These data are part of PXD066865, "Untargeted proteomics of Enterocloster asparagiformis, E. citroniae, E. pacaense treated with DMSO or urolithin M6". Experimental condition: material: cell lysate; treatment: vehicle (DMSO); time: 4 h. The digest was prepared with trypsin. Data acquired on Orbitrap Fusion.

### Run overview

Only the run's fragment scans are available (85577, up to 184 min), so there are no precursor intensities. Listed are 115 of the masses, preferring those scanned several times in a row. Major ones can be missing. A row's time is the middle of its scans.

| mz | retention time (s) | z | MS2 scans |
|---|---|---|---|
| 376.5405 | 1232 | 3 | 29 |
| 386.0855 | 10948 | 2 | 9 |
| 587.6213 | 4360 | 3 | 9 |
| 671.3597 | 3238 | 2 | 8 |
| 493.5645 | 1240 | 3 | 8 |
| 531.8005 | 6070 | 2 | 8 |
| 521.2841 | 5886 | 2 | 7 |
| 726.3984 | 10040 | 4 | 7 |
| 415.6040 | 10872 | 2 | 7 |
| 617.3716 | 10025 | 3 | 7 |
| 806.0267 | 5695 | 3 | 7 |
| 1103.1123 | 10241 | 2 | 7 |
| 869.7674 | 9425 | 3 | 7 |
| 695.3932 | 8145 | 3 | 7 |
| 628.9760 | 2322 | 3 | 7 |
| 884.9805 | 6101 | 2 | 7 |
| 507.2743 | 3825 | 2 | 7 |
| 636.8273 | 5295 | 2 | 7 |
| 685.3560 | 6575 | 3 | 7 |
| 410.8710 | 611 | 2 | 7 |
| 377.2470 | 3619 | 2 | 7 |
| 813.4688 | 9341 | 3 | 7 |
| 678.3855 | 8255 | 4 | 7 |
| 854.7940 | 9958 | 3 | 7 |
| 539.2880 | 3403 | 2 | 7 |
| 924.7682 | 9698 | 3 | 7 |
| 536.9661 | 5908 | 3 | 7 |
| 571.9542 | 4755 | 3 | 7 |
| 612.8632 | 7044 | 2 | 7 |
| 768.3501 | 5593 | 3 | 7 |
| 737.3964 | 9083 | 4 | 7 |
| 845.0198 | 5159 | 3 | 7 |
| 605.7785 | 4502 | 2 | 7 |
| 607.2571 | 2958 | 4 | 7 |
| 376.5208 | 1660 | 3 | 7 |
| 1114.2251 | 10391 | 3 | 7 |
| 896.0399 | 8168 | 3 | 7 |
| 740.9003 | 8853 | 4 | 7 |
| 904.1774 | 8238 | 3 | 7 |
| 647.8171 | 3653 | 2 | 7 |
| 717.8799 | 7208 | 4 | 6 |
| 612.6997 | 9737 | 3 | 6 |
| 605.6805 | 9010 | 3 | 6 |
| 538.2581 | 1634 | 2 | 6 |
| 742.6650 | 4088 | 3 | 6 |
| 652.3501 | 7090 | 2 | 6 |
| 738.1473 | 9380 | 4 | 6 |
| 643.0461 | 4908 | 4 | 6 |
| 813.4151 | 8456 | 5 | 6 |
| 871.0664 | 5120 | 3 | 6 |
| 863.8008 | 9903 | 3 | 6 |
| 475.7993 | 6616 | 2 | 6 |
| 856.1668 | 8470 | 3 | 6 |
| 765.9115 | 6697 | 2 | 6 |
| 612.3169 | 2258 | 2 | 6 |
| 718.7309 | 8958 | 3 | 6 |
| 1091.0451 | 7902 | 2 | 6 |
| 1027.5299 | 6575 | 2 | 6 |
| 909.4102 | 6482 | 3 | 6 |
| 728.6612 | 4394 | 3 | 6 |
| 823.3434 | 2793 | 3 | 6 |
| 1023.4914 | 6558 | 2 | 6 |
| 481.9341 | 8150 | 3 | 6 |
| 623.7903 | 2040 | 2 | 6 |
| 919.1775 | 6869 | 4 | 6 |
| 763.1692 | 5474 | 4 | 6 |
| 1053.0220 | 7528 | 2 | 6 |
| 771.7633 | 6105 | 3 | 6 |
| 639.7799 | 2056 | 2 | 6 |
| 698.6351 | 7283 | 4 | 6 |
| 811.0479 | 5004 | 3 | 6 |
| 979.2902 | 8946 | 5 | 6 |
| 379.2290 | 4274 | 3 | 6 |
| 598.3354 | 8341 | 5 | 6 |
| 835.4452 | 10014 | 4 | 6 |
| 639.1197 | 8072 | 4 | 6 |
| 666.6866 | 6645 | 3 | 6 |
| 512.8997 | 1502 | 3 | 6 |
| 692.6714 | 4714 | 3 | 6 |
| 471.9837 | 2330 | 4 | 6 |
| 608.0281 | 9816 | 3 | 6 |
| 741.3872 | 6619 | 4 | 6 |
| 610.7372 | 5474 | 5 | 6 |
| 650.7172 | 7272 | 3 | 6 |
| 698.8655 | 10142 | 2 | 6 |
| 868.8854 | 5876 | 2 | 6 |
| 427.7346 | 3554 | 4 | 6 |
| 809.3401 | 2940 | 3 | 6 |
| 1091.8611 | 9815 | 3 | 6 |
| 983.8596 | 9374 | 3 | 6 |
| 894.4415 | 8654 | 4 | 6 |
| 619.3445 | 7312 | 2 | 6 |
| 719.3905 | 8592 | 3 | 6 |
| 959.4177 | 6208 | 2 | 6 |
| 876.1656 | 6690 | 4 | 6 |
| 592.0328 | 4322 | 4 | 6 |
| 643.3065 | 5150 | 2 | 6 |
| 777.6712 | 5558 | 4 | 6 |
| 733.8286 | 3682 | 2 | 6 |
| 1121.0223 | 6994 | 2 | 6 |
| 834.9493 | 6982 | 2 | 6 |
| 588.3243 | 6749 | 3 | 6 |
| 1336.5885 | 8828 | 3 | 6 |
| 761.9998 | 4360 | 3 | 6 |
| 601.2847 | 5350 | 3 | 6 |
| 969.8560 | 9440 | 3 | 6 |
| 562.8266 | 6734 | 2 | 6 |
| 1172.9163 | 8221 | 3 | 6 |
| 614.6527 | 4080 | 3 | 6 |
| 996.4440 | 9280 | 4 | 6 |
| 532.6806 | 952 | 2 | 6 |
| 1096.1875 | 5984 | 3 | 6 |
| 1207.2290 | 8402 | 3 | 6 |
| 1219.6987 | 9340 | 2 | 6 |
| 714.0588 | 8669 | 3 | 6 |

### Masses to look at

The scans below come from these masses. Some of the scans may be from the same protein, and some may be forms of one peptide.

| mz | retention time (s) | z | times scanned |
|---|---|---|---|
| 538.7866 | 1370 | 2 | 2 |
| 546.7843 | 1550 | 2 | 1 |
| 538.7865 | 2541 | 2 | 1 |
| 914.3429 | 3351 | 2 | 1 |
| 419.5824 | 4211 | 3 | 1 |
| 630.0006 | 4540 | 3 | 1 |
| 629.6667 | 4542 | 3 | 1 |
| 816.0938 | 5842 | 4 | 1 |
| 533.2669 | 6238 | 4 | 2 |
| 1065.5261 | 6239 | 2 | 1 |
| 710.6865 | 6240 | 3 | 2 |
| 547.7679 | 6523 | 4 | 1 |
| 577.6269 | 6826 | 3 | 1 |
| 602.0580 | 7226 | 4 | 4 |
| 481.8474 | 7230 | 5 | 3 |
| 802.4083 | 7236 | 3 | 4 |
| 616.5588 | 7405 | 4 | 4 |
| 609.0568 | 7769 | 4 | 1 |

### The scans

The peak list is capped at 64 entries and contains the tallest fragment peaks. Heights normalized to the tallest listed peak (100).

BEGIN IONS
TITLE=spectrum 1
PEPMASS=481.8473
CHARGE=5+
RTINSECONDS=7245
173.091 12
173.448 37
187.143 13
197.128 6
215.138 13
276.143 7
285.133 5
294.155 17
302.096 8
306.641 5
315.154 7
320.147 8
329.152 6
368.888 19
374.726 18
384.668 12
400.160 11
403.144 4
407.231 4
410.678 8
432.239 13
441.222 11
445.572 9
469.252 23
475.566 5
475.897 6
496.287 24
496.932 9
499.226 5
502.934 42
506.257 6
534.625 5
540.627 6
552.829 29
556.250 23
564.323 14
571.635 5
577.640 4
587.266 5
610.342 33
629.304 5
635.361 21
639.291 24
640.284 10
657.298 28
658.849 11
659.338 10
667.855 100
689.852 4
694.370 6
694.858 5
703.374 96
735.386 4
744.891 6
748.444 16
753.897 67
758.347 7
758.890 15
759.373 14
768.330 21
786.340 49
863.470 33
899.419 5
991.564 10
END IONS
Marked peaks: y4 = 564.323; y5 = 635.361; y6 = 748.444; y6²⁺ = 374.726; y7 = 863.470; y7²⁺ = 432.239; y8 = 991.564; y8²⁺ = 496.287; y9²⁺ = 552.829; y9³⁺ = 368.888; y10²⁺ = 610.342; y10³⁺ = 407.231; y11²⁺ = 667.855; y11³⁺ = 445.572; y12²⁺ = 703.374; y12³⁺ = 469.252; y13²⁺ = 753.897; y13³⁺ = 502.934; y14³⁺ = 540.627; b3 = 294.155; b4 = 441.222; b5 = 556.250; b6 = 657.298; b6²⁺ = 329.152; b7 = 786.340; b8 = 899.419; y11-H2O²⁺ = 658.849; y11-NH3²⁺ = 659.338; y12-H2O²⁺ = 694.370; y12-NH3²⁺ = 694.858; y13-H2O²⁺ = 744.891; b3-H2O = 276.143; b6-H2O = 639.291; b6-H2O²⁺ = 320.147; b7-H2O = 768.330; b7-H2O²⁺ = 384.668; a6 = 629.304; a7 = 758.347; int. TA = 173.091; int. LT-CO = 187.143; int. LT-H2O = 197.128; int. LT = 215.138; int. HF = 285.133; int. ADD = 302.096; int. HFD = 400.160; int. TADD = 403.144; int. VHFD = 499.226
Shortlist:
#1 GVHFDTELTADDLKDLANRFK (prob. 99%)

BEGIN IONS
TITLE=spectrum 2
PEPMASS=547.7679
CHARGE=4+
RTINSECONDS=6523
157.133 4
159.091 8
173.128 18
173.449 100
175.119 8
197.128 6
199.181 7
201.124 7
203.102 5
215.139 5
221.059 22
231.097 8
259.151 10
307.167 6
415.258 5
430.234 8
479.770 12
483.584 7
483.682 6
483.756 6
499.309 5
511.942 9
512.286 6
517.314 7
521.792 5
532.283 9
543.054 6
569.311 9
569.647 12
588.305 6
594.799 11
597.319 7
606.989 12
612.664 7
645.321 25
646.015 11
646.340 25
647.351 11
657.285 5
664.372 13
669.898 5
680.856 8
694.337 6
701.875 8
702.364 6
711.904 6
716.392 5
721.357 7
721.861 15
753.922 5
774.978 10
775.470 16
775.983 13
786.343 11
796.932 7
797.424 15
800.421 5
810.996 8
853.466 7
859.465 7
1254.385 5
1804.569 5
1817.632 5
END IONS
Marked peaks: y1 = 175.119; y5 = 588.305; y10²⁺ = 594.799; y11²⁺ = 645.321; y12²⁺ = 701.875; b7 = 786.343
Shortlist:
#1 GVHFDTELTADDLK[+58.0055]DLANR (prob. 35%)
#2 none of these (prob. 65%)

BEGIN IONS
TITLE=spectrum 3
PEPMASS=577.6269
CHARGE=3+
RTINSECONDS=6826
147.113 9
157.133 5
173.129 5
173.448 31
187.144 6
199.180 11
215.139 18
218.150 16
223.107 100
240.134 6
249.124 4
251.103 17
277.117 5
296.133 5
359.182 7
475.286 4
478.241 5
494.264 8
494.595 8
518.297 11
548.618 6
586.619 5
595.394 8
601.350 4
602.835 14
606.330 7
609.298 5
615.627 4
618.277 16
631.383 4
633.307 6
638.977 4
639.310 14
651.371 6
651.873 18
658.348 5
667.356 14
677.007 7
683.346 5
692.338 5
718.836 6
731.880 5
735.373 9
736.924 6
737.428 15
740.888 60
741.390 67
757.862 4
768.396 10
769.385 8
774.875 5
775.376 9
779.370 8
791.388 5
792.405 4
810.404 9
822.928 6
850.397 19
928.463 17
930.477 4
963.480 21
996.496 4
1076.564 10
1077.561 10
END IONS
Marked peaks: y1 = 147.113; y2 = 218.150; y4 = 475.286; y5 = 606.330; y6 = 735.373; y7 = 850.397; y8 = 963.480; y9 = 1076.564; y10²⁺ = 602.835; y11²⁺ = 667.356; y12²⁺ = 740.888; y12³⁺ = 494.264; y13³⁺ = 548.618; b2 = 251.103; b6 = 768.396; b8 = 996.496; y6-H2O²⁺ = 359.182; y11-H2O²⁺ = 658.348; y12-H2O²⁺ = 731.880; a2 = 223.107; int. FE-CO = 249.124; int. FE = 277.117; int. FEKI = 518.297; y12³⁺+i = 494.595; y12²⁺+i = 741.390; y9+i = 1077.561
Shortlist:
#1 SYFEKIIDEMKEAK (prob. 99%)

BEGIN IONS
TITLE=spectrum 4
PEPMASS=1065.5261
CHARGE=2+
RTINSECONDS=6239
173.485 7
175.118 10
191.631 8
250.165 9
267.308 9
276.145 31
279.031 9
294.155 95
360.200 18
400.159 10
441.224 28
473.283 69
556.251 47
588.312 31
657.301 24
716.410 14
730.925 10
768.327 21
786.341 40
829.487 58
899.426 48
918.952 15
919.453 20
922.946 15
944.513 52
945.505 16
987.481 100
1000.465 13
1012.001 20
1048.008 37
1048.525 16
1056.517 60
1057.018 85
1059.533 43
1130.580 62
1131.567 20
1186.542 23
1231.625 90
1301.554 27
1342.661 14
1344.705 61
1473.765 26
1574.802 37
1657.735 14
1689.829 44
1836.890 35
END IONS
Compared with scan 1, the neutral mass is about 275.16 Da lighter. Recurring here: that scan's b3, b4, b5, b6, b7 and b8. Moved by the same mass: scan 1's y5 to 360.200 (y3 here), y6 to 473.283 (y4 here), y7 to 588.312 (y5 here), y8 to 716.410 (y6 here).
Marked peaks: y1 = 175.118; y3 = 360.200; y4 = 473.283; y5 = 588.312; y6 = 716.410; y7 = 829.487; y8 = 944.513; y9 = 1059.533; y10 = 1130.580; y11 = 1231.625; y12 = 1344.705; y13 = 1473.765; y14 = 1574.802; y15 = 1689.829; y16 = 1836.890; y16²⁺ = 918.952; y17²⁺ = 987.481; b3 = 294.155; b4 = 441.224; b5 = 556.251; b6 = 657.301; b7 = 786.341; b8 = 899.426; b9 = 1000.465; b11 = 1186.542; b12 = 1301.554; b3-H2O = 276.145; b7-H2O = 768.327; precursor-H2O²⁺ = 1056.517; precursor-NH3²⁺ = 1057.018; int. HFD = 400.159; y16²⁺+i = 919.453
Shortlist:
#1 GVHFDTELTADDLKDLANR (prob. 99%)

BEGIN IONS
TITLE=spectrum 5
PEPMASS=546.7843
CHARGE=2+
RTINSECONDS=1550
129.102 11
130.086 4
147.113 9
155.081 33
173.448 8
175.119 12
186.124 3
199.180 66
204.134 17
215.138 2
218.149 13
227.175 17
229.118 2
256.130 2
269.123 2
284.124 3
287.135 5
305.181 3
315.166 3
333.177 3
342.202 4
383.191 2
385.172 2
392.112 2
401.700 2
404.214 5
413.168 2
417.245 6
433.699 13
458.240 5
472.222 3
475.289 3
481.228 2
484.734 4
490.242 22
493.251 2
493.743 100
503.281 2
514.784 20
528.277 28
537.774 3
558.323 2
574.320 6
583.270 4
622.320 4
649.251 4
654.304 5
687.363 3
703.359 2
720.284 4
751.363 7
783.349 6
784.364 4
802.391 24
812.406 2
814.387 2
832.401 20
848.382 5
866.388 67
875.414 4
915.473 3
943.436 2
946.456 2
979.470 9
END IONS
Compared with scan 3, the neutral mass is about 638.30 Da lighter. The peaks in common include that scan's y1, y2 and y4.
Marked peaks: y1 = 147.113; y2 = 218.149; y4 = 475.289; y5 = 622.320; y6 = 751.363; y7 = 866.388; y7²⁺ = 433.699; y8 = 979.470; y8²⁺ = 490.242; b2 = 227.175; b3 = 342.202; b7 = 875.414; b8 = 946.456; y1-H2O = 129.102; y1-NH3 = 130.086; y5-CH4SO = 558.323; y6-CH4SO = 687.363; y7-CH4SO = 802.391; y7-H2O = 848.382; y7-CH4SO²⁺ = 401.700; y8-CH4SO = 915.473; y8-CH4SO²⁺ = 458.240; a2 = 199.180; precursor-CH4SO²⁺ = 514.784; precursor-H2O²⁺ = 537.774; int. DEM[+15.9949] = 392.112
Shortlist:
#1 IIDEM[+15.9949]KEAK (prob. 99%)

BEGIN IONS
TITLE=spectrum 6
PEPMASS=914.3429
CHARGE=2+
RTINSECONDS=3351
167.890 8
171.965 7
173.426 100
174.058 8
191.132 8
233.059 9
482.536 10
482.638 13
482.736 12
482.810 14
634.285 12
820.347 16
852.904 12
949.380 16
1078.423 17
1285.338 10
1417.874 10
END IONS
Marked peaks: y6 = 634.285; y8 = 820.347; y9 = 949.380; y10 = 1078.423
Shortlist:
#1 EFEDNDEEADADASDR (prob. 90%)

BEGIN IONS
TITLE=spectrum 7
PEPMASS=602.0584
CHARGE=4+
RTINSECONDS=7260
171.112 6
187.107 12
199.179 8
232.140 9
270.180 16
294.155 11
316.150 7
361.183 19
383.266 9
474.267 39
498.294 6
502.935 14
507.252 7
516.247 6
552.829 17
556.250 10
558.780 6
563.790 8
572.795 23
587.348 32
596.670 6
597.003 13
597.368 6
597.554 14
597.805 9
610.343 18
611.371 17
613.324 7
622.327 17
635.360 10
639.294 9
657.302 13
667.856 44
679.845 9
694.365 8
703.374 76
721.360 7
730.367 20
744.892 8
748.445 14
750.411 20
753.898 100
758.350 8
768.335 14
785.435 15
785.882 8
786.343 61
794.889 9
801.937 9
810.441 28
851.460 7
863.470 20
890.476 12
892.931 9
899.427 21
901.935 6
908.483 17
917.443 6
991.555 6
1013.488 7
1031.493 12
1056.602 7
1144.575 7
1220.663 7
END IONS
The same neutral mass as scan 1, in a different charge state and at about the same time. The peaks in common include scan 1's y6, y7, y9²⁺, y10²⁺, y11²⁺, y12²⁺, y13²⁺ and y13³⁺.
Marked peaks: y5 = 635.360; y6 = 748.445; y7 = 863.470; y9²⁺ = 552.829; y10²⁺ = 610.343; y11²⁺ = 667.856; y12²⁺ = 703.374; y13²⁺ = 753.898; y13³⁺ = 502.935; y14²⁺ = 810.441; b3 = 294.155; b5 = 556.250; b6 = 657.302; b7 = 786.343; b8 = 899.427; y12-H2O²⁺ = 694.365; y13-H2O²⁺ = 744.892; b6-H2O = 639.294; b7-H2O = 768.335; a7 = 758.350; precursor-H2O⁴⁺ = 597.554; precursor-NH3⁴⁺ = 597.805
Shortlist:
#1 GVHFDTELTADDLKDLANRFK (prob. 99%)

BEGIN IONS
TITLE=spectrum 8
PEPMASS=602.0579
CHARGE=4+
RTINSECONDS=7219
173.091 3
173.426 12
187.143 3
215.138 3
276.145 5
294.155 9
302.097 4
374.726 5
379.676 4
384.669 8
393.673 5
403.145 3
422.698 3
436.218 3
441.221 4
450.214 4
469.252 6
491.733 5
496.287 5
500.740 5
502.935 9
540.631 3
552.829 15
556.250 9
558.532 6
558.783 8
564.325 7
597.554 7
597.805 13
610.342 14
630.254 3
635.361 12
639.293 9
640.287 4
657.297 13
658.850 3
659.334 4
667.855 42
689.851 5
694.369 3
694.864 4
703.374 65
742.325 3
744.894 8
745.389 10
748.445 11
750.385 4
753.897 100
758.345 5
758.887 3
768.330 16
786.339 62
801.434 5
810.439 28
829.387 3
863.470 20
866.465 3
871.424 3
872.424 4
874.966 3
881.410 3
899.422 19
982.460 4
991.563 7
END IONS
The same precursor as scan 7. Recurring here: scan 7's y7, y9²⁺, y10²⁺, y11²⁺, y12²⁺, y13²⁺, y13³⁺ and y14²⁺.
Marked peaks: y4 = 564.325; y5 = 635.361; y6 = 748.445; y6²⁺ = 374.726; y7 = 863.470; y8 = 991.563; y8²⁺ = 496.287; y9²⁺ = 552.829; y10²⁺ = 610.342; y11²⁺ = 667.855; y12²⁺ = 703.374; y12³⁺ = 469.252; y13²⁺ = 753.897; y13³⁺ = 502.935; y14²⁺ = 810.439; y14³⁺ = 540.631; y15²⁺ = 874.966; b3 = 294.155; b4 = 441.221; b5 = 556.250; b6 = 657.297; b7 = 786.339; b7²⁺ = 393.673; b8 = 899.422; b8²⁺ = 450.214; b9²⁺ = 500.740; b15²⁺ = 829.387; y11-H2O²⁺ = 658.850; y12-H2O²⁺ = 694.369; y12-NH3²⁺ = 694.864; y13-H2O²⁺ = 744.894; y13-NH3²⁺ = 745.389; y14-H2O²⁺ = 801.434; b3-H2O = 276.145; b6-H2O = 639.293; b7-H2O = 768.330; b7-H2O²⁺ = 384.669; b8-H2O = 881.410; b9-H2O = 982.460; b9-H2O²⁺ = 491.733; a7 = 758.345; a8 = 871.424; precursor-H2O⁴⁺ = 597.554; precursor-NH3⁴⁺ = 597.805; int. TA = 173.091; int. LT-CO = 187.143; int. LT = 215.138; int. ADD = 302.097; int. TADD = 403.145
Shortlist:
#1 GVHFDTELTADDLKDLANRFK (prob. 99%)

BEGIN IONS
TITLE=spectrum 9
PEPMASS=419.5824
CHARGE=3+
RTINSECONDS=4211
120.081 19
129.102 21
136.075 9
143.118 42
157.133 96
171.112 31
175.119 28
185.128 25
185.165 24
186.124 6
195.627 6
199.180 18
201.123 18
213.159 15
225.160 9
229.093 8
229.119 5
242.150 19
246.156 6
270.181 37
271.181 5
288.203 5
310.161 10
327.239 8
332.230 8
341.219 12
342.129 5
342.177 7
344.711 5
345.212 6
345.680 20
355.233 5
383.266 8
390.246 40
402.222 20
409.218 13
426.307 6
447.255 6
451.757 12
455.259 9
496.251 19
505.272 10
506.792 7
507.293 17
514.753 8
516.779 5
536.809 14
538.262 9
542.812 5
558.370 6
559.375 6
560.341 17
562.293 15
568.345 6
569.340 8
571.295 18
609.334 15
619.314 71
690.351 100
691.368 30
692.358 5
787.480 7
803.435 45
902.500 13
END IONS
Marked peaks: nothing assigned
Shortlist: unassigned

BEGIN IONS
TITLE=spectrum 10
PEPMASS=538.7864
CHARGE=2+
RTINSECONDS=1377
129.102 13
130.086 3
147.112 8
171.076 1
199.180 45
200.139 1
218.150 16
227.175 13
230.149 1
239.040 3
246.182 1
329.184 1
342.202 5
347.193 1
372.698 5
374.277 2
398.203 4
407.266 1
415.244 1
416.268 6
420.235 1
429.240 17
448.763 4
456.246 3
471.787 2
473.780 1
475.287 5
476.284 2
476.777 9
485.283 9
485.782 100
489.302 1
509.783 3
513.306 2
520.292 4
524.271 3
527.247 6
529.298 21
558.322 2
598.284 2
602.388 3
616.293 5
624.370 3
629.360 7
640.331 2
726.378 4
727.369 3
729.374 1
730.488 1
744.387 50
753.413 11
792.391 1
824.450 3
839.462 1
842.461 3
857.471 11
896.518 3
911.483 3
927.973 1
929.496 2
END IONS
Compared with scan 5, this peptide measures about 16.00 Da lighter. Recurring here: that scan's b2, b3, y1, y2 and y4.
Marked peaks: y1 = 147.112; y2 = 218.150; y3 = 347.193; y4 = 475.287; b2 = 227.175; b3 = 342.202; y1-H2O = 129.102; y1-NH3 = 130.086; y2-H2O = 200.139; y3-H2O = 329.184; a2 = 199.180
Shortlist:
#1 IIDEMKEAK (prob. 99%)

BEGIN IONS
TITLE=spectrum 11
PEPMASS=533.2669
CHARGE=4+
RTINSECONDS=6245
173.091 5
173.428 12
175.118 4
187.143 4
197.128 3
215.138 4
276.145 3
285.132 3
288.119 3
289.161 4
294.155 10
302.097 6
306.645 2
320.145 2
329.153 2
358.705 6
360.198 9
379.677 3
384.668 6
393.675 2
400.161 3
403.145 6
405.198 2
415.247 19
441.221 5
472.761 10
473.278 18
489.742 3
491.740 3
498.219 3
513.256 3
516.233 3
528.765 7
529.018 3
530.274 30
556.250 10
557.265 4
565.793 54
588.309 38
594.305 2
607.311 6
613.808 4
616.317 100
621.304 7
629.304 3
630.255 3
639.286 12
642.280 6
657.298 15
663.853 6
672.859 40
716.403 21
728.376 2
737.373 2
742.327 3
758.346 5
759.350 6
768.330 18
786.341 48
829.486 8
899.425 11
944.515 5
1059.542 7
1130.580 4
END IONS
Same neutral mass as scan 4, in a different charge state and at about the same time. The peaks in common include scan 4's y3, y4, y5, y6, y7, y8, y9 and y10.
Marked peaks: y1 = 175.118; y2 = 289.161; y3 = 360.198; y4 = 473.278; y5 = 588.309; y6 = 716.403; y6²⁺ = 358.705; y7 = 829.486; y7²⁺ = 415.247; y8 = 944.515; y8²⁺ = 472.761; y9 = 1059.542; y9²⁺ = 530.274; y10 = 1130.580; y10²⁺ = 565.793; y11²⁺ = 616.317; y12²⁺ = 672.859; y13²⁺ = 737.373; b3 = 294.155; b4 = 441.221; b5 = 556.250; b6 = 657.298; b6²⁺ = 329.153; b7 = 786.341; b7²⁺ = 393.675; b8 = 899.425; y11-H2O²⁺ = 607.311; y12-H2O²⁺ = 663.853; y13-H2O²⁺ = 728.376; b3-H2O = 276.145; b6-H2O = 639.286; b6-H2O²⁺ = 320.145; b7-H2O = 768.330; b7-H2O²⁺ = 384.668; b12-H2O²⁺ = 642.280; a6 = 629.304; a7 = 758.346; precursor-H2O⁴⁺ = 528.765; int. TA = 173.091; int. LT-CO = 187.143; int. LT-H2O = 197.128; int. LT = 215.138; int. HF = 285.132; int. TAD = 288.119; int. ADD = 302.097; int. HFD = 400.161; int. TADD = 403.145; precursor-H2O⁴⁺+i = 529.018
Shortlist:
#1 GVHFDTELTADDLKDLANR (prob. 99%)

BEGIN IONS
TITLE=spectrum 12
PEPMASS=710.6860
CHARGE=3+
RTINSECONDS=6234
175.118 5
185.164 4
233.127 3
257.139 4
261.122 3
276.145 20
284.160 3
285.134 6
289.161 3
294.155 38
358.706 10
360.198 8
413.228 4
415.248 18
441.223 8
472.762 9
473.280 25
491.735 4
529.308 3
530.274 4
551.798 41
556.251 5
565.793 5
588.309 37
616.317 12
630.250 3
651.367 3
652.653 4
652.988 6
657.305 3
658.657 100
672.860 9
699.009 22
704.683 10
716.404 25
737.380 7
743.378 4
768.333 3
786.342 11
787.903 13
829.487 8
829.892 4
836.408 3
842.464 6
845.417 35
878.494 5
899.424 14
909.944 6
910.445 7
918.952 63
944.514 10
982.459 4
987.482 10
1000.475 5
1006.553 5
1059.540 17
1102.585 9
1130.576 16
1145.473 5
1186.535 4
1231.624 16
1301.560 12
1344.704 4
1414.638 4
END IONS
Same neutral mass as scan 4, in a different charge state and at about the same time. Recurring here: scan 4's y7, y8, y9, y10, y11, y12, y16²⁺ and y17²⁺.
Marked peaks: y1 = 175.118; y2 = 289.161; y3 = 360.198; y4 = 473.280; y5 = 588.309; y6 = 716.404; y6²⁺ = 358.706; y7 = 829.487; y7²⁺ = 415.248; y8 = 944.514; y8²⁺ = 472.762; y9 = 1059.540; y9²⁺ = 530.274; y10 = 1130.576; y10²⁺ = 565.793; y11 = 1231.624; y11²⁺ = 616.317; y12 = 1344.704; y12²⁺ = 672.860; y13²⁺ = 737.380; y14²⁺ = 787.903; y15²⁺ = 845.417; y16²⁺ = 918.952; y17²⁺ = 987.482; y17³⁺ = 658.657; b3 = 294.155; b4 = 441.223; b5 = 556.251; b6 = 657.305; b7 = 786.342; b8 = 899.424; b9 = 1000.475; b11 = 1186.535; b12 = 1301.560; b13 = 1414.638; y15-H2O²⁺ = 836.408; y16-H2O²⁺ = 909.944; y16-NH3²⁺ = 910.445; b3-H2O = 276.145; b7-H2O = 768.333; b9-H2O = 982.459; b9-H2O²⁺ = 491.735; a4 = 413.228; precursor-H2O³⁺ = 704.683; int. HF-CO = 257.139; int. HF = 285.134
Shortlist:
#1 GVHFDTELTADDLKDLANR (prob. 99%)

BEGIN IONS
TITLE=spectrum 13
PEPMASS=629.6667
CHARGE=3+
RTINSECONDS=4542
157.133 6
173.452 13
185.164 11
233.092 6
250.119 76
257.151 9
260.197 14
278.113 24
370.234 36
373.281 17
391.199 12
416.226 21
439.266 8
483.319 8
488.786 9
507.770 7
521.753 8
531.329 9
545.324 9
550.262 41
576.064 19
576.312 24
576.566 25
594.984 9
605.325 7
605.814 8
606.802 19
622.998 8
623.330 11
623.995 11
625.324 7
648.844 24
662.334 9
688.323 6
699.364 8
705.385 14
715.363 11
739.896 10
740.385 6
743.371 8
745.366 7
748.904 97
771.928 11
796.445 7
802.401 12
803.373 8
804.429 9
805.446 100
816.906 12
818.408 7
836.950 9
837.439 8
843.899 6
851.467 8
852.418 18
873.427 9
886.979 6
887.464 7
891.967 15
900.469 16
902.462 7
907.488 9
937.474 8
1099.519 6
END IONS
Marked peaks: y8 = 907.488; y11²⁺ = 605.325; y12²⁺ = 648.844; y13²⁺ = 705.385; y14²⁺ = 748.904; y15²⁺ = 805.446; y16²⁺ = 886.979; b2 = 278.113; b3 = 391.199; b8 = 852.418; y14-H2O²⁺ = 739.896; y14-NH3²⁺ = 740.385; y15-H2O²⁺ = 796.445; a2 = 250.119; precursor-NH3³⁺ = 623.995
Shortlist:
#1 NYISLSSSKDEFKVAAK (prob. 99%)

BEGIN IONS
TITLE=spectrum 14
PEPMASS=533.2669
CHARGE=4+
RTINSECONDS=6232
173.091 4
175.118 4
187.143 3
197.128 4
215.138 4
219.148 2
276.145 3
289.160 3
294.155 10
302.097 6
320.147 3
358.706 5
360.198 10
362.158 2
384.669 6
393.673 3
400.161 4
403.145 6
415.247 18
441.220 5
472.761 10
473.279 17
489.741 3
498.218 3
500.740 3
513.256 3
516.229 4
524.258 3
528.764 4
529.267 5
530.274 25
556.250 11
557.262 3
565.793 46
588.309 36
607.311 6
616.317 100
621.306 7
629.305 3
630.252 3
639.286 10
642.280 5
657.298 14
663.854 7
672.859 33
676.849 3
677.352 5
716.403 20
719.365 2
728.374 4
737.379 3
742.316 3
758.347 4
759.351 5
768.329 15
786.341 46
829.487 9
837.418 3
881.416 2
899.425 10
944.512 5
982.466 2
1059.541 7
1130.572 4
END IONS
Same precursor as scan 11 and at about the same time. Recurring here: that scan's y8²⁺, y9, y9²⁺, y10, y10²⁺, y11²⁺, y12²⁺ and y13²⁺.
Marked peaks: y1 = 175.118; y2 = 289.160; y3 = 360.198; y4 = 473.279; y5 = 588.309; y6 = 716.403; y6²⁺ = 358.706; y7 = 829.487; y7²⁺ = 415.247; y8 = 944.512; y8²⁺ = 472.761; y9 = 1059.541; y9²⁺ = 530.274; y10 = 1130.572; y10²⁺ = 565.793; y11²⁺ = 616.317; y12²⁺ = 672.859; y13²⁺ = 737.379; b3 = 294.155; b4 = 441.220; b5 = 556.250; b6 = 657.298; b7 = 786.341; b7²⁺ = 393.673; b8 = 899.425; b9²⁺ = 500.740; y11-H2O²⁺ = 607.311; y12-H2O²⁺ = 663.854; y13-H2O²⁺ = 728.374; b3-H2O = 276.145; b6-H2O = 639.286; b6-H2O²⁺ = 320.147; b7-H2O = 768.329; b7-H2O²⁺ = 384.669; b8-H2O = 881.416; b9-H2O = 982.466; b12-H2O²⁺ = 642.280; a6 = 629.305; a7 = 758.347; precursor-H2O⁴⁺ = 528.764; int. TA = 173.091; int. LT-CO = 187.143; int. LT-H2O = 197.128; int. LT = 215.138; int. ADD = 302.097; int. HFD = 400.161; int. TADD = 403.145
Shortlist:
#1 GVHFDTELTADDLKDLANR (prob. 99%)

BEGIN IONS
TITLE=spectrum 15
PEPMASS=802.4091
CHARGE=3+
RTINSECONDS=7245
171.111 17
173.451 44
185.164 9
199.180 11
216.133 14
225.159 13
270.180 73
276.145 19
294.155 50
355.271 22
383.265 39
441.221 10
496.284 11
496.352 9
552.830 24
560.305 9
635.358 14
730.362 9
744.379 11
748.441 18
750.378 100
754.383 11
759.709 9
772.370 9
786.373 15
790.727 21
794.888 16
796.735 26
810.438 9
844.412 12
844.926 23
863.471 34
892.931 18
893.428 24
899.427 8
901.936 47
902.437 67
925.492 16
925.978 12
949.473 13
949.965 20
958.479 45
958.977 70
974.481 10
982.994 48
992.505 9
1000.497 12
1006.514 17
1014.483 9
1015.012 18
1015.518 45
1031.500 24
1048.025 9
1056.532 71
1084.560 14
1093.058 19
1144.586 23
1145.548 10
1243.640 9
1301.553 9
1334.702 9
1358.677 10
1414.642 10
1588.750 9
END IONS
The same neutral mass as scan 7, at another charge and at about the same time. The peaks in common include scan 7's b3, b8, y5, y6, y7, y9²⁺ and y14²⁺.
Marked peaks: y5 = 635.358; y6 = 748.441; y7 = 863.471; y8²⁺ = 496.284; y9²⁺ = 552.830; y11 = 1334.702; y14²⁺ = 810.438; y16²⁺ = 925.492; y17²⁺ = 982.994; y19³⁺ = 750.378; b3 = 294.155; b4 = 441.221; b8 = 899.427; b12 = 1301.553; b13 = 1414.642; b19²⁺ = 1056.532; y17-NH3²⁺ = 974.481; b3-H2O = 276.145; b19-NH3²⁺ = 1048.025; precursor-NH3³⁺ = 796.735
Shortlist:
#1 GVHFDTELTADDLKDLANRFK (prob. 99%)

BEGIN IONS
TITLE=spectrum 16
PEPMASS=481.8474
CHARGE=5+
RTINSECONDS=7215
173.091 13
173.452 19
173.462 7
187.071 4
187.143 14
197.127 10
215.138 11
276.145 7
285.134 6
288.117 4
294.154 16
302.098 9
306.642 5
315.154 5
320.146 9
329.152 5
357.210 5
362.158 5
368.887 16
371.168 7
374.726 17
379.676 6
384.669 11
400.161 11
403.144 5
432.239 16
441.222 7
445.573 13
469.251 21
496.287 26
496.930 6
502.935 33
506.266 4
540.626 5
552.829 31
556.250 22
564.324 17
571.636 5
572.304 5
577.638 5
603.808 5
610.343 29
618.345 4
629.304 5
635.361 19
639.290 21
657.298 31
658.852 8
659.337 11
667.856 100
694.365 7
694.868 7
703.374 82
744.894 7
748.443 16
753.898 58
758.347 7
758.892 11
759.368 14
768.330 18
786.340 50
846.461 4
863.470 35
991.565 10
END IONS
Same precursor as scan 1. The peaks in common include scan 1's y10²⁺, y11²⁺, y11³⁺, y12²⁺, y12³⁺, y13²⁺, y13³⁺ and y14³⁺.
Marked peaks: y4 = 564.324; y5 = 635.361; y6 = 748.443; y6²⁺ = 374.726; y7 = 863.470; y7²⁺ = 432.239; y8 = 991.565; y8²⁺ = 496.287; y9²⁺ = 552.829; y9³⁺ = 368.887; y10²⁺ = 610.343; y11²⁺ = 667.856; y11³⁺ = 445.573; y12²⁺ = 703.374; y12³⁺ = 469.251; y13²⁺ = 753.898; y13³⁺ = 502.935; y14³⁺ = 540.626; b3 = 294.154; b4 = 441.222; b5 = 556.250; b6 = 657.298; b6²⁺ = 329.152; b7 = 786.340; y11-H2O²⁺ = 658.852; y11-NH3²⁺ = 659.337; y12-H2O²⁺ = 694.365; y13-H2O²⁺ = 744.894; b3-H2O = 276.145; b6-H2O = 639.290; b6-H2O²⁺ = 320.146; b7-H2O = 768.330; b7-H2O²⁺ = 384.669; a6 = 629.304; a7 = 758.347; int. TA = 173.091; int. AD = 187.071; int. LT-CO = 187.143; int. LT-H2O = 197.127; int. LT = 215.138; int. HF = 285.134; int. TAD = 288.117; int. ADD = 302.098; int. DLK = 357.210; int. HFD = 400.161; int. TADD = 403.144; y12-H2O²⁺+i = 694.868
Shortlist:
#1 GVHFDTELTADDLKDLANRFK (prob. 99%)

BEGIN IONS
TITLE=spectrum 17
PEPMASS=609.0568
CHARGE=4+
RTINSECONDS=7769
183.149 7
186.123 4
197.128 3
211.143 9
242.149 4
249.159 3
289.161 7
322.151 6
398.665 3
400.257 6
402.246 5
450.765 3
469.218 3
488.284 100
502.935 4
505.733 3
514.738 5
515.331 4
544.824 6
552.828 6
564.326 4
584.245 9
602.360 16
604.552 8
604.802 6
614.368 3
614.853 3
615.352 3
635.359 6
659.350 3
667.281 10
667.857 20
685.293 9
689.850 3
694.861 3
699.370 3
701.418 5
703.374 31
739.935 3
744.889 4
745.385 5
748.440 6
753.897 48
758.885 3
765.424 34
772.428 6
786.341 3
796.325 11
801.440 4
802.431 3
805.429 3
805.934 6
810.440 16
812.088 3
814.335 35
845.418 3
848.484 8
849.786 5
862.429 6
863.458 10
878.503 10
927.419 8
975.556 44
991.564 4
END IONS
Relative to scan 15, this peptide measures about 27.99 Da heavier. Recurring here: that scan's y5, y6, y9²⁺ and y14²⁺. Moved by the same mass: that scan's b3 to 322.151, b4 to 469.218, b8 to 927.419.
Marked peaks: y4 = 564.326; y5 = 635.359; y6 = 748.440; y8 = 991.564; y9²⁺ = 552.828; y11²⁺ = 667.857; y12²⁺ = 703.374; y13²⁺ = 753.897; y13³⁺ = 502.935; y14²⁺ = 810.440; b3 = 322.151; b4 = 469.218; b5 = 584.245; b6 = 685.293; b7 = 814.335; b8 = 927.419; b9²⁺ = 514.738; y12-NH3²⁺ = 694.861; y13-H2O²⁺ = 744.889; y13-NH3²⁺ = 745.385; y14-H2O²⁺ = 801.440; b6-H2O = 667.281; b7-H2O = 796.325; b7-H2O²⁺ = 398.665; b9-H2O²⁺ = 505.733; a7 = 786.341; precursor-H2O⁴⁺ = 604.552; precursor-NH3⁴⁺ = 604.802
Shortlist:
#1 [+27.9949]-GVHFDTELTADDLKDLANRFK (prob. 80%)
#2 none of these (prob. 20%)

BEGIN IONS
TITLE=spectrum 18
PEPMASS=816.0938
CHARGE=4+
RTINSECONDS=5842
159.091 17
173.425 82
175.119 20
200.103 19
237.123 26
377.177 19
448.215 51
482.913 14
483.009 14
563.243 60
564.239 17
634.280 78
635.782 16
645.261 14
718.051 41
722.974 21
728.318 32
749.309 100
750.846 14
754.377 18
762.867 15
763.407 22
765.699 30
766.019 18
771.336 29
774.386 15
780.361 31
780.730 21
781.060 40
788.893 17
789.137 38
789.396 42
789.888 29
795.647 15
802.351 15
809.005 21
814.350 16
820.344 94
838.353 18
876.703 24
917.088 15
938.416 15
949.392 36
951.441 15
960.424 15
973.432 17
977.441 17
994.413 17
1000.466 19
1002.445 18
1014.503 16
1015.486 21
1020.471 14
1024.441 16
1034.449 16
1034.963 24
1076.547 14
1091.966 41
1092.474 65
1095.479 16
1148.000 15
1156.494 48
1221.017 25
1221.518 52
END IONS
Marked peaks: y1 = 175.119; y3 = 377.177; y4 = 448.215; y5 = 563.243; y6 = 634.280; y7 = 749.309; y8 = 820.344; y9 = 949.392; b5 = 645.261; b8 = 1015.486; b15²⁺ = 977.441; b16²⁺ = 1034.449; b17²⁺ = 1091.966; b17³⁺ = 728.318; b18²⁺ = 1156.494; b18³⁺ = 771.336; b19²⁺ = 1221.017; b19³⁺ = 814.350; a2 = 237.123; b17²⁺+i = 1092.474; b19²⁺+i = 1221.518
Shortlist:
#1 TYHNELEKDFREFEDNDEEADADASDR via the M+1 peak (prob. 99%)

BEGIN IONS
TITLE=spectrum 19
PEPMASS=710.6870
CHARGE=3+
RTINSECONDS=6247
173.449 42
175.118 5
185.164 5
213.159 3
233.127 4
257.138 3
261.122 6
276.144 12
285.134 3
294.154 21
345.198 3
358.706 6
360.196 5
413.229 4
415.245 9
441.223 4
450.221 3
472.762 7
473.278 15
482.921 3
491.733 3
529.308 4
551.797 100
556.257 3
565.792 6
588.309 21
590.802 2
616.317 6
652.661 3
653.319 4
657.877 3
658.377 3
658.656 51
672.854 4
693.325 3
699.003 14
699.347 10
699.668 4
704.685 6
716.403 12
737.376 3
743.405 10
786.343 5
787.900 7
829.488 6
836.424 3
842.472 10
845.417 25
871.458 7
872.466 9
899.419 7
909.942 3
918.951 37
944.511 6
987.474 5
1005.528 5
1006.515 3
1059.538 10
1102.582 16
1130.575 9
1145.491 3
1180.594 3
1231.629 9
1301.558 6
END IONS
The same neutral mass as scan 11, in a different charge state and at about the same time. Recurring here: scan 11's y8, y8²⁺, y9, y10, y10²⁺, y11²⁺, y12²⁺ and y13²⁺.
Marked peaks: y1 = 175.118; y3 = 360.196; y4 = 473.278; y5 = 588.309; y6 = 716.403; y6²⁺ = 358.706; y7 = 829.488; y7²⁺ = 415.245; y8 = 944.511; y8²⁺ = 472.762; y9 = 1059.538; y10 = 1130.575; y10²⁺ = 565.792; y11 = 1231.629; y11²⁺ = 616.317; y12²⁺ = 672.854; y13²⁺ = 737.376; y14²⁺ = 787.900; y15²⁺ = 845.417; y16²⁺ = 918.951; y17²⁺ = 987.474; y17³⁺ = 658.656; b3 = 294.154; b4 = 441.223; b5 = 556.257; b7 = 786.343; b8 = 899.419; b8²⁺ = 450.221; b12 = 1301.558; y15-H2O²⁺ = 836.424; y16-H2O²⁺ = 909.942; b3-H2O = 276.144; b9-H2O²⁺ = 491.733; a4 = 413.229; precursor-H2O³⁺ = 704.685; int. HF-CO = 257.138; int. HF = 285.134
Shortlist:
#1 GVHFDTELTADDLKDLANR (prob. 99%)

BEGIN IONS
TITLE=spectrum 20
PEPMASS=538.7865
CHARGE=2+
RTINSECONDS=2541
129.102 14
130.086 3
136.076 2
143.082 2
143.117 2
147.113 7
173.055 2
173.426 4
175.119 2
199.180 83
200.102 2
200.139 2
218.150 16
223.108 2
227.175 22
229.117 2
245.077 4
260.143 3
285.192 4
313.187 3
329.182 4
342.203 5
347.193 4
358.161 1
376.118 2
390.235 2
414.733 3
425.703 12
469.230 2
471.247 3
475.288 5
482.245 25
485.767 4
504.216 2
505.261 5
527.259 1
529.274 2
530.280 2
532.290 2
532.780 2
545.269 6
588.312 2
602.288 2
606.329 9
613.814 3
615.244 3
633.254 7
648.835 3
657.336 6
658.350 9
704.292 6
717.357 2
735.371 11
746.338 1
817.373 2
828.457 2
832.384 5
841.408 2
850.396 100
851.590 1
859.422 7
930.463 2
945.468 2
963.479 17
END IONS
Same precursor as scan 10, but 19 min later. Shared peaks include that scan's b2, b3, y1, y2, y3 and y4.
Marked peaks: y1 = 147.113; y2 = 218.150; y3 = 347.193; y4 = 475.288; y5 = 606.329; y6 = 735.371; y7 = 850.396; y7²⁺ = 425.703; y8 = 963.479; y8²⁺ = 482.245; b2 = 227.175; b3 = 342.203; b4 = 471.247; b5 = 602.288; b7 = 859.422; b8 = 930.463; y1-H2O = 129.102; y1-NH3 = 130.086; y2-H2O = 200.139; y3-H2O = 329.182; y5-H2O = 588.312; y6-H2O = 717.357; y7-H2O = 832.384; y8-H2O = 945.468; b7-H2O = 841.408; a2 = 199.180; precursor-NH3²⁺ = 530.280; int. ID = 229.117; int. DE = 245.077; int. MK = 260.143; int. IDE = 358.161; int. DEM = 376.118; int. DEMK = 504.216
Shortlist:
#1 IIDEMKEAK (prob. 99%)

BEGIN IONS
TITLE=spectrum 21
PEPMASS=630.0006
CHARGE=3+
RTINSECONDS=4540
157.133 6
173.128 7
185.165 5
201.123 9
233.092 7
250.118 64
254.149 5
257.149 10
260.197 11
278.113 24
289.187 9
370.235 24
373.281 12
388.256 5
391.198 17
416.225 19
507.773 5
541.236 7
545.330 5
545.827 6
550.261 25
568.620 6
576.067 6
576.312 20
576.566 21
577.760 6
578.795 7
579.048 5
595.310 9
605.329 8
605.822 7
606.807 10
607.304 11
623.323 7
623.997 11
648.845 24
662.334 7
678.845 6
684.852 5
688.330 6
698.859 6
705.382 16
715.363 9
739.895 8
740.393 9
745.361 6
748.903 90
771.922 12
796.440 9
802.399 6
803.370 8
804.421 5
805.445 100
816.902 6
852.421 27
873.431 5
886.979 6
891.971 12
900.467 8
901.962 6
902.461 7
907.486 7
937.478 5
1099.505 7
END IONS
Marked peaks: y3 = 289.187; y4 = 388.256; y8 = 907.486; y11²⁺ = 605.329; y12²⁺ = 648.845; y13²⁺ = 705.382; y14²⁺ = 748.903; y15²⁺ = 805.445; y16²⁺ = 886.979; b2 = 278.113; b3 = 391.198; y2-NH3 = 201.123; y14-H2O²⁺ = 739.895; y14-NH3²⁺ = 740.393; y15-H2O²⁺ = 796.440; a2 = 250.118; precursor-NH3³⁺ = 623.997
Shortlist:
#1 NYISLSSSKDEFKVAAK via the M+1 peak (prob. 99%)

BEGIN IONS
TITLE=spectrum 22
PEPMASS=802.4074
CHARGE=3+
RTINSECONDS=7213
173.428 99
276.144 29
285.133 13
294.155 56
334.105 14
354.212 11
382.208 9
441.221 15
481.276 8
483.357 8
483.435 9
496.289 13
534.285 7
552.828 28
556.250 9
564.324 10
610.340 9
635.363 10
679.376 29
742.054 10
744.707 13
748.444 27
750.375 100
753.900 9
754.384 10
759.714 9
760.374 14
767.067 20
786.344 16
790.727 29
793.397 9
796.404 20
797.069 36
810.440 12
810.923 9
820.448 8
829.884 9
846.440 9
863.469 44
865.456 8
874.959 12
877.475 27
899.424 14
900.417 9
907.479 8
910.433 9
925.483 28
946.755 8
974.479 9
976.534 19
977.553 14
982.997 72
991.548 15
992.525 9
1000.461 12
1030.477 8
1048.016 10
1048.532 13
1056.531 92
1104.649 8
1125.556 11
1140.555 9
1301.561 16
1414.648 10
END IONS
Same neutral mass as scan 16, at another charge and at about the same time. Recurring here: that scan's y4, y5, y6, y7, y8²⁺, y9²⁺, y10²⁺ and y13²⁺.
Marked peaks: y4 = 564.324; y5 = 635.363; y6 = 748.444; y7 = 863.469; y8²⁺ = 496.289; y9 = 1104.649; y9²⁺ = 552.828; y10²⁺ = 610.340; y13²⁺ = 753.900; y14²⁺ = 810.440; y15²⁺ = 874.959; y16²⁺ = 925.483; y17²⁺ = 982.997; y19³⁺ = 750.375; b3 = 294.155; b4 = 441.221; b5 = 556.250; b7 = 786.344; b8 = 899.424; b9 = 1000.461; b12 = 1301.561; b13 = 1414.648; b19²⁺ = 1056.531; y7-NH3 = 846.440; y17-NH3²⁺ = 974.479; b3-H2O = 276.144; b19-NH3²⁺ = 1048.016; precursor-H2O³⁺ = 796.404; int. HF = 285.133
Shortlist:
#1 GVHFDTELTADDLKDLANRFK (prob. 99%)

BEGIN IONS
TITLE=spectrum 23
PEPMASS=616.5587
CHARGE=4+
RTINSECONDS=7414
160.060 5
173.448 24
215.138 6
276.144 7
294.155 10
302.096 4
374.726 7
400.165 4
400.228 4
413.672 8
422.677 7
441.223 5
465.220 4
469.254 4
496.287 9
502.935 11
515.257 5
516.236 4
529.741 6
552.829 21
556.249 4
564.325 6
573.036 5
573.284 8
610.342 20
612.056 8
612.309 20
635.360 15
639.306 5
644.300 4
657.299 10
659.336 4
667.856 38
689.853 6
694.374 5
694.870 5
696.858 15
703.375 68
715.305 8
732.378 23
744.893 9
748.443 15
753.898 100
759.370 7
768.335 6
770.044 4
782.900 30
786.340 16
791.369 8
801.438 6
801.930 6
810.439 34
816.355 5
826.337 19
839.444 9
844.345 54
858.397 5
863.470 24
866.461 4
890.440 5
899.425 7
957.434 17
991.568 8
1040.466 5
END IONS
Marked peaks: nothing assigned
Shortlist: unknown

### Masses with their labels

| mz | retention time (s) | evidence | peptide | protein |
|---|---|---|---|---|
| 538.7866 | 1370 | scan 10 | IIDEMKEAK | ppdK |
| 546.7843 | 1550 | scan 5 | IIDEM[+15.9949]KEAK | ppdK |
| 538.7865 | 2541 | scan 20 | IIDEMKEAK | ppdK |
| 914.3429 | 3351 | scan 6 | EFEDNDEEADADASDR | YtxH domain-containing protein (A0A3E2VQF3) |
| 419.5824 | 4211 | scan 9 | unknown | - |
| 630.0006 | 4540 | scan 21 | NYISLSSSKDEFKVAAK via the M+1 peak | YtxH domain-containing protein (A0A3E2VQF3) |
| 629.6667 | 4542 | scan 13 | NYISLSSSKDEFKVAAK | YtxH domain-containing protein (A0A3E2VQF3) |
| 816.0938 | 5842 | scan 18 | TYHNELEKDFREFEDNDEEADADASDR via the M+1 peak | YtxH domain-containing protein (A0A3E2VQF3) |
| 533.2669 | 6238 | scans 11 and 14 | GVHFDTELTADDLKDLANR | ppdK |
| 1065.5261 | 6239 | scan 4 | GVHFDTELTADDLKDLANR | ppdK |
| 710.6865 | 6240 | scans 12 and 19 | GVHFDTELTADDLKDLANR | ppdK |
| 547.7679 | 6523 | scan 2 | GVHFDTELTADDLK[+58.0055]DLANR (only a guess) | ppdK, if the peptide is right |
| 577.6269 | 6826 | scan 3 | SYFEKIIDEMKEAK | ppdK |
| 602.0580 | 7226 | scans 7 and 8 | GVHFDTELTADDLKDLANRFK | ppdK |
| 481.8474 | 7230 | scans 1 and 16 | GVHFDTELTADDLKDLANRFK | ppdK |
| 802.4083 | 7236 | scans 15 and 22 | GVHFDTELTADDLKDLANRFK | ppdK |
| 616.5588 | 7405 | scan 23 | unknown | - |
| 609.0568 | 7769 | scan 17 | [+27.9949]-GVHFDTELTADDLKDLANRFK (uncertain) | ppdK, if the peptide is right |

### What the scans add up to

- Scans 1, 3, 4, 5, 7, 8, 10, 11, 12, 14, 15, 16, 19, 20 and 22: 4 peptides of Pyruvate, phosphate dikinase (ppdK, C0CX47, [Clostridium] asparagiforme). These scans cover residues 150-184 of its 876 residues. Scans 2 and 17 may belong here too.
- Scans 6, 13, 18 and 21: 3 peptides of YtxH domain-containing protein (ABID13_004401, A0A3E2VQF3, Enterocloster citroniae). These scans cover residues 31-57 and 67-83 of its 214 residues.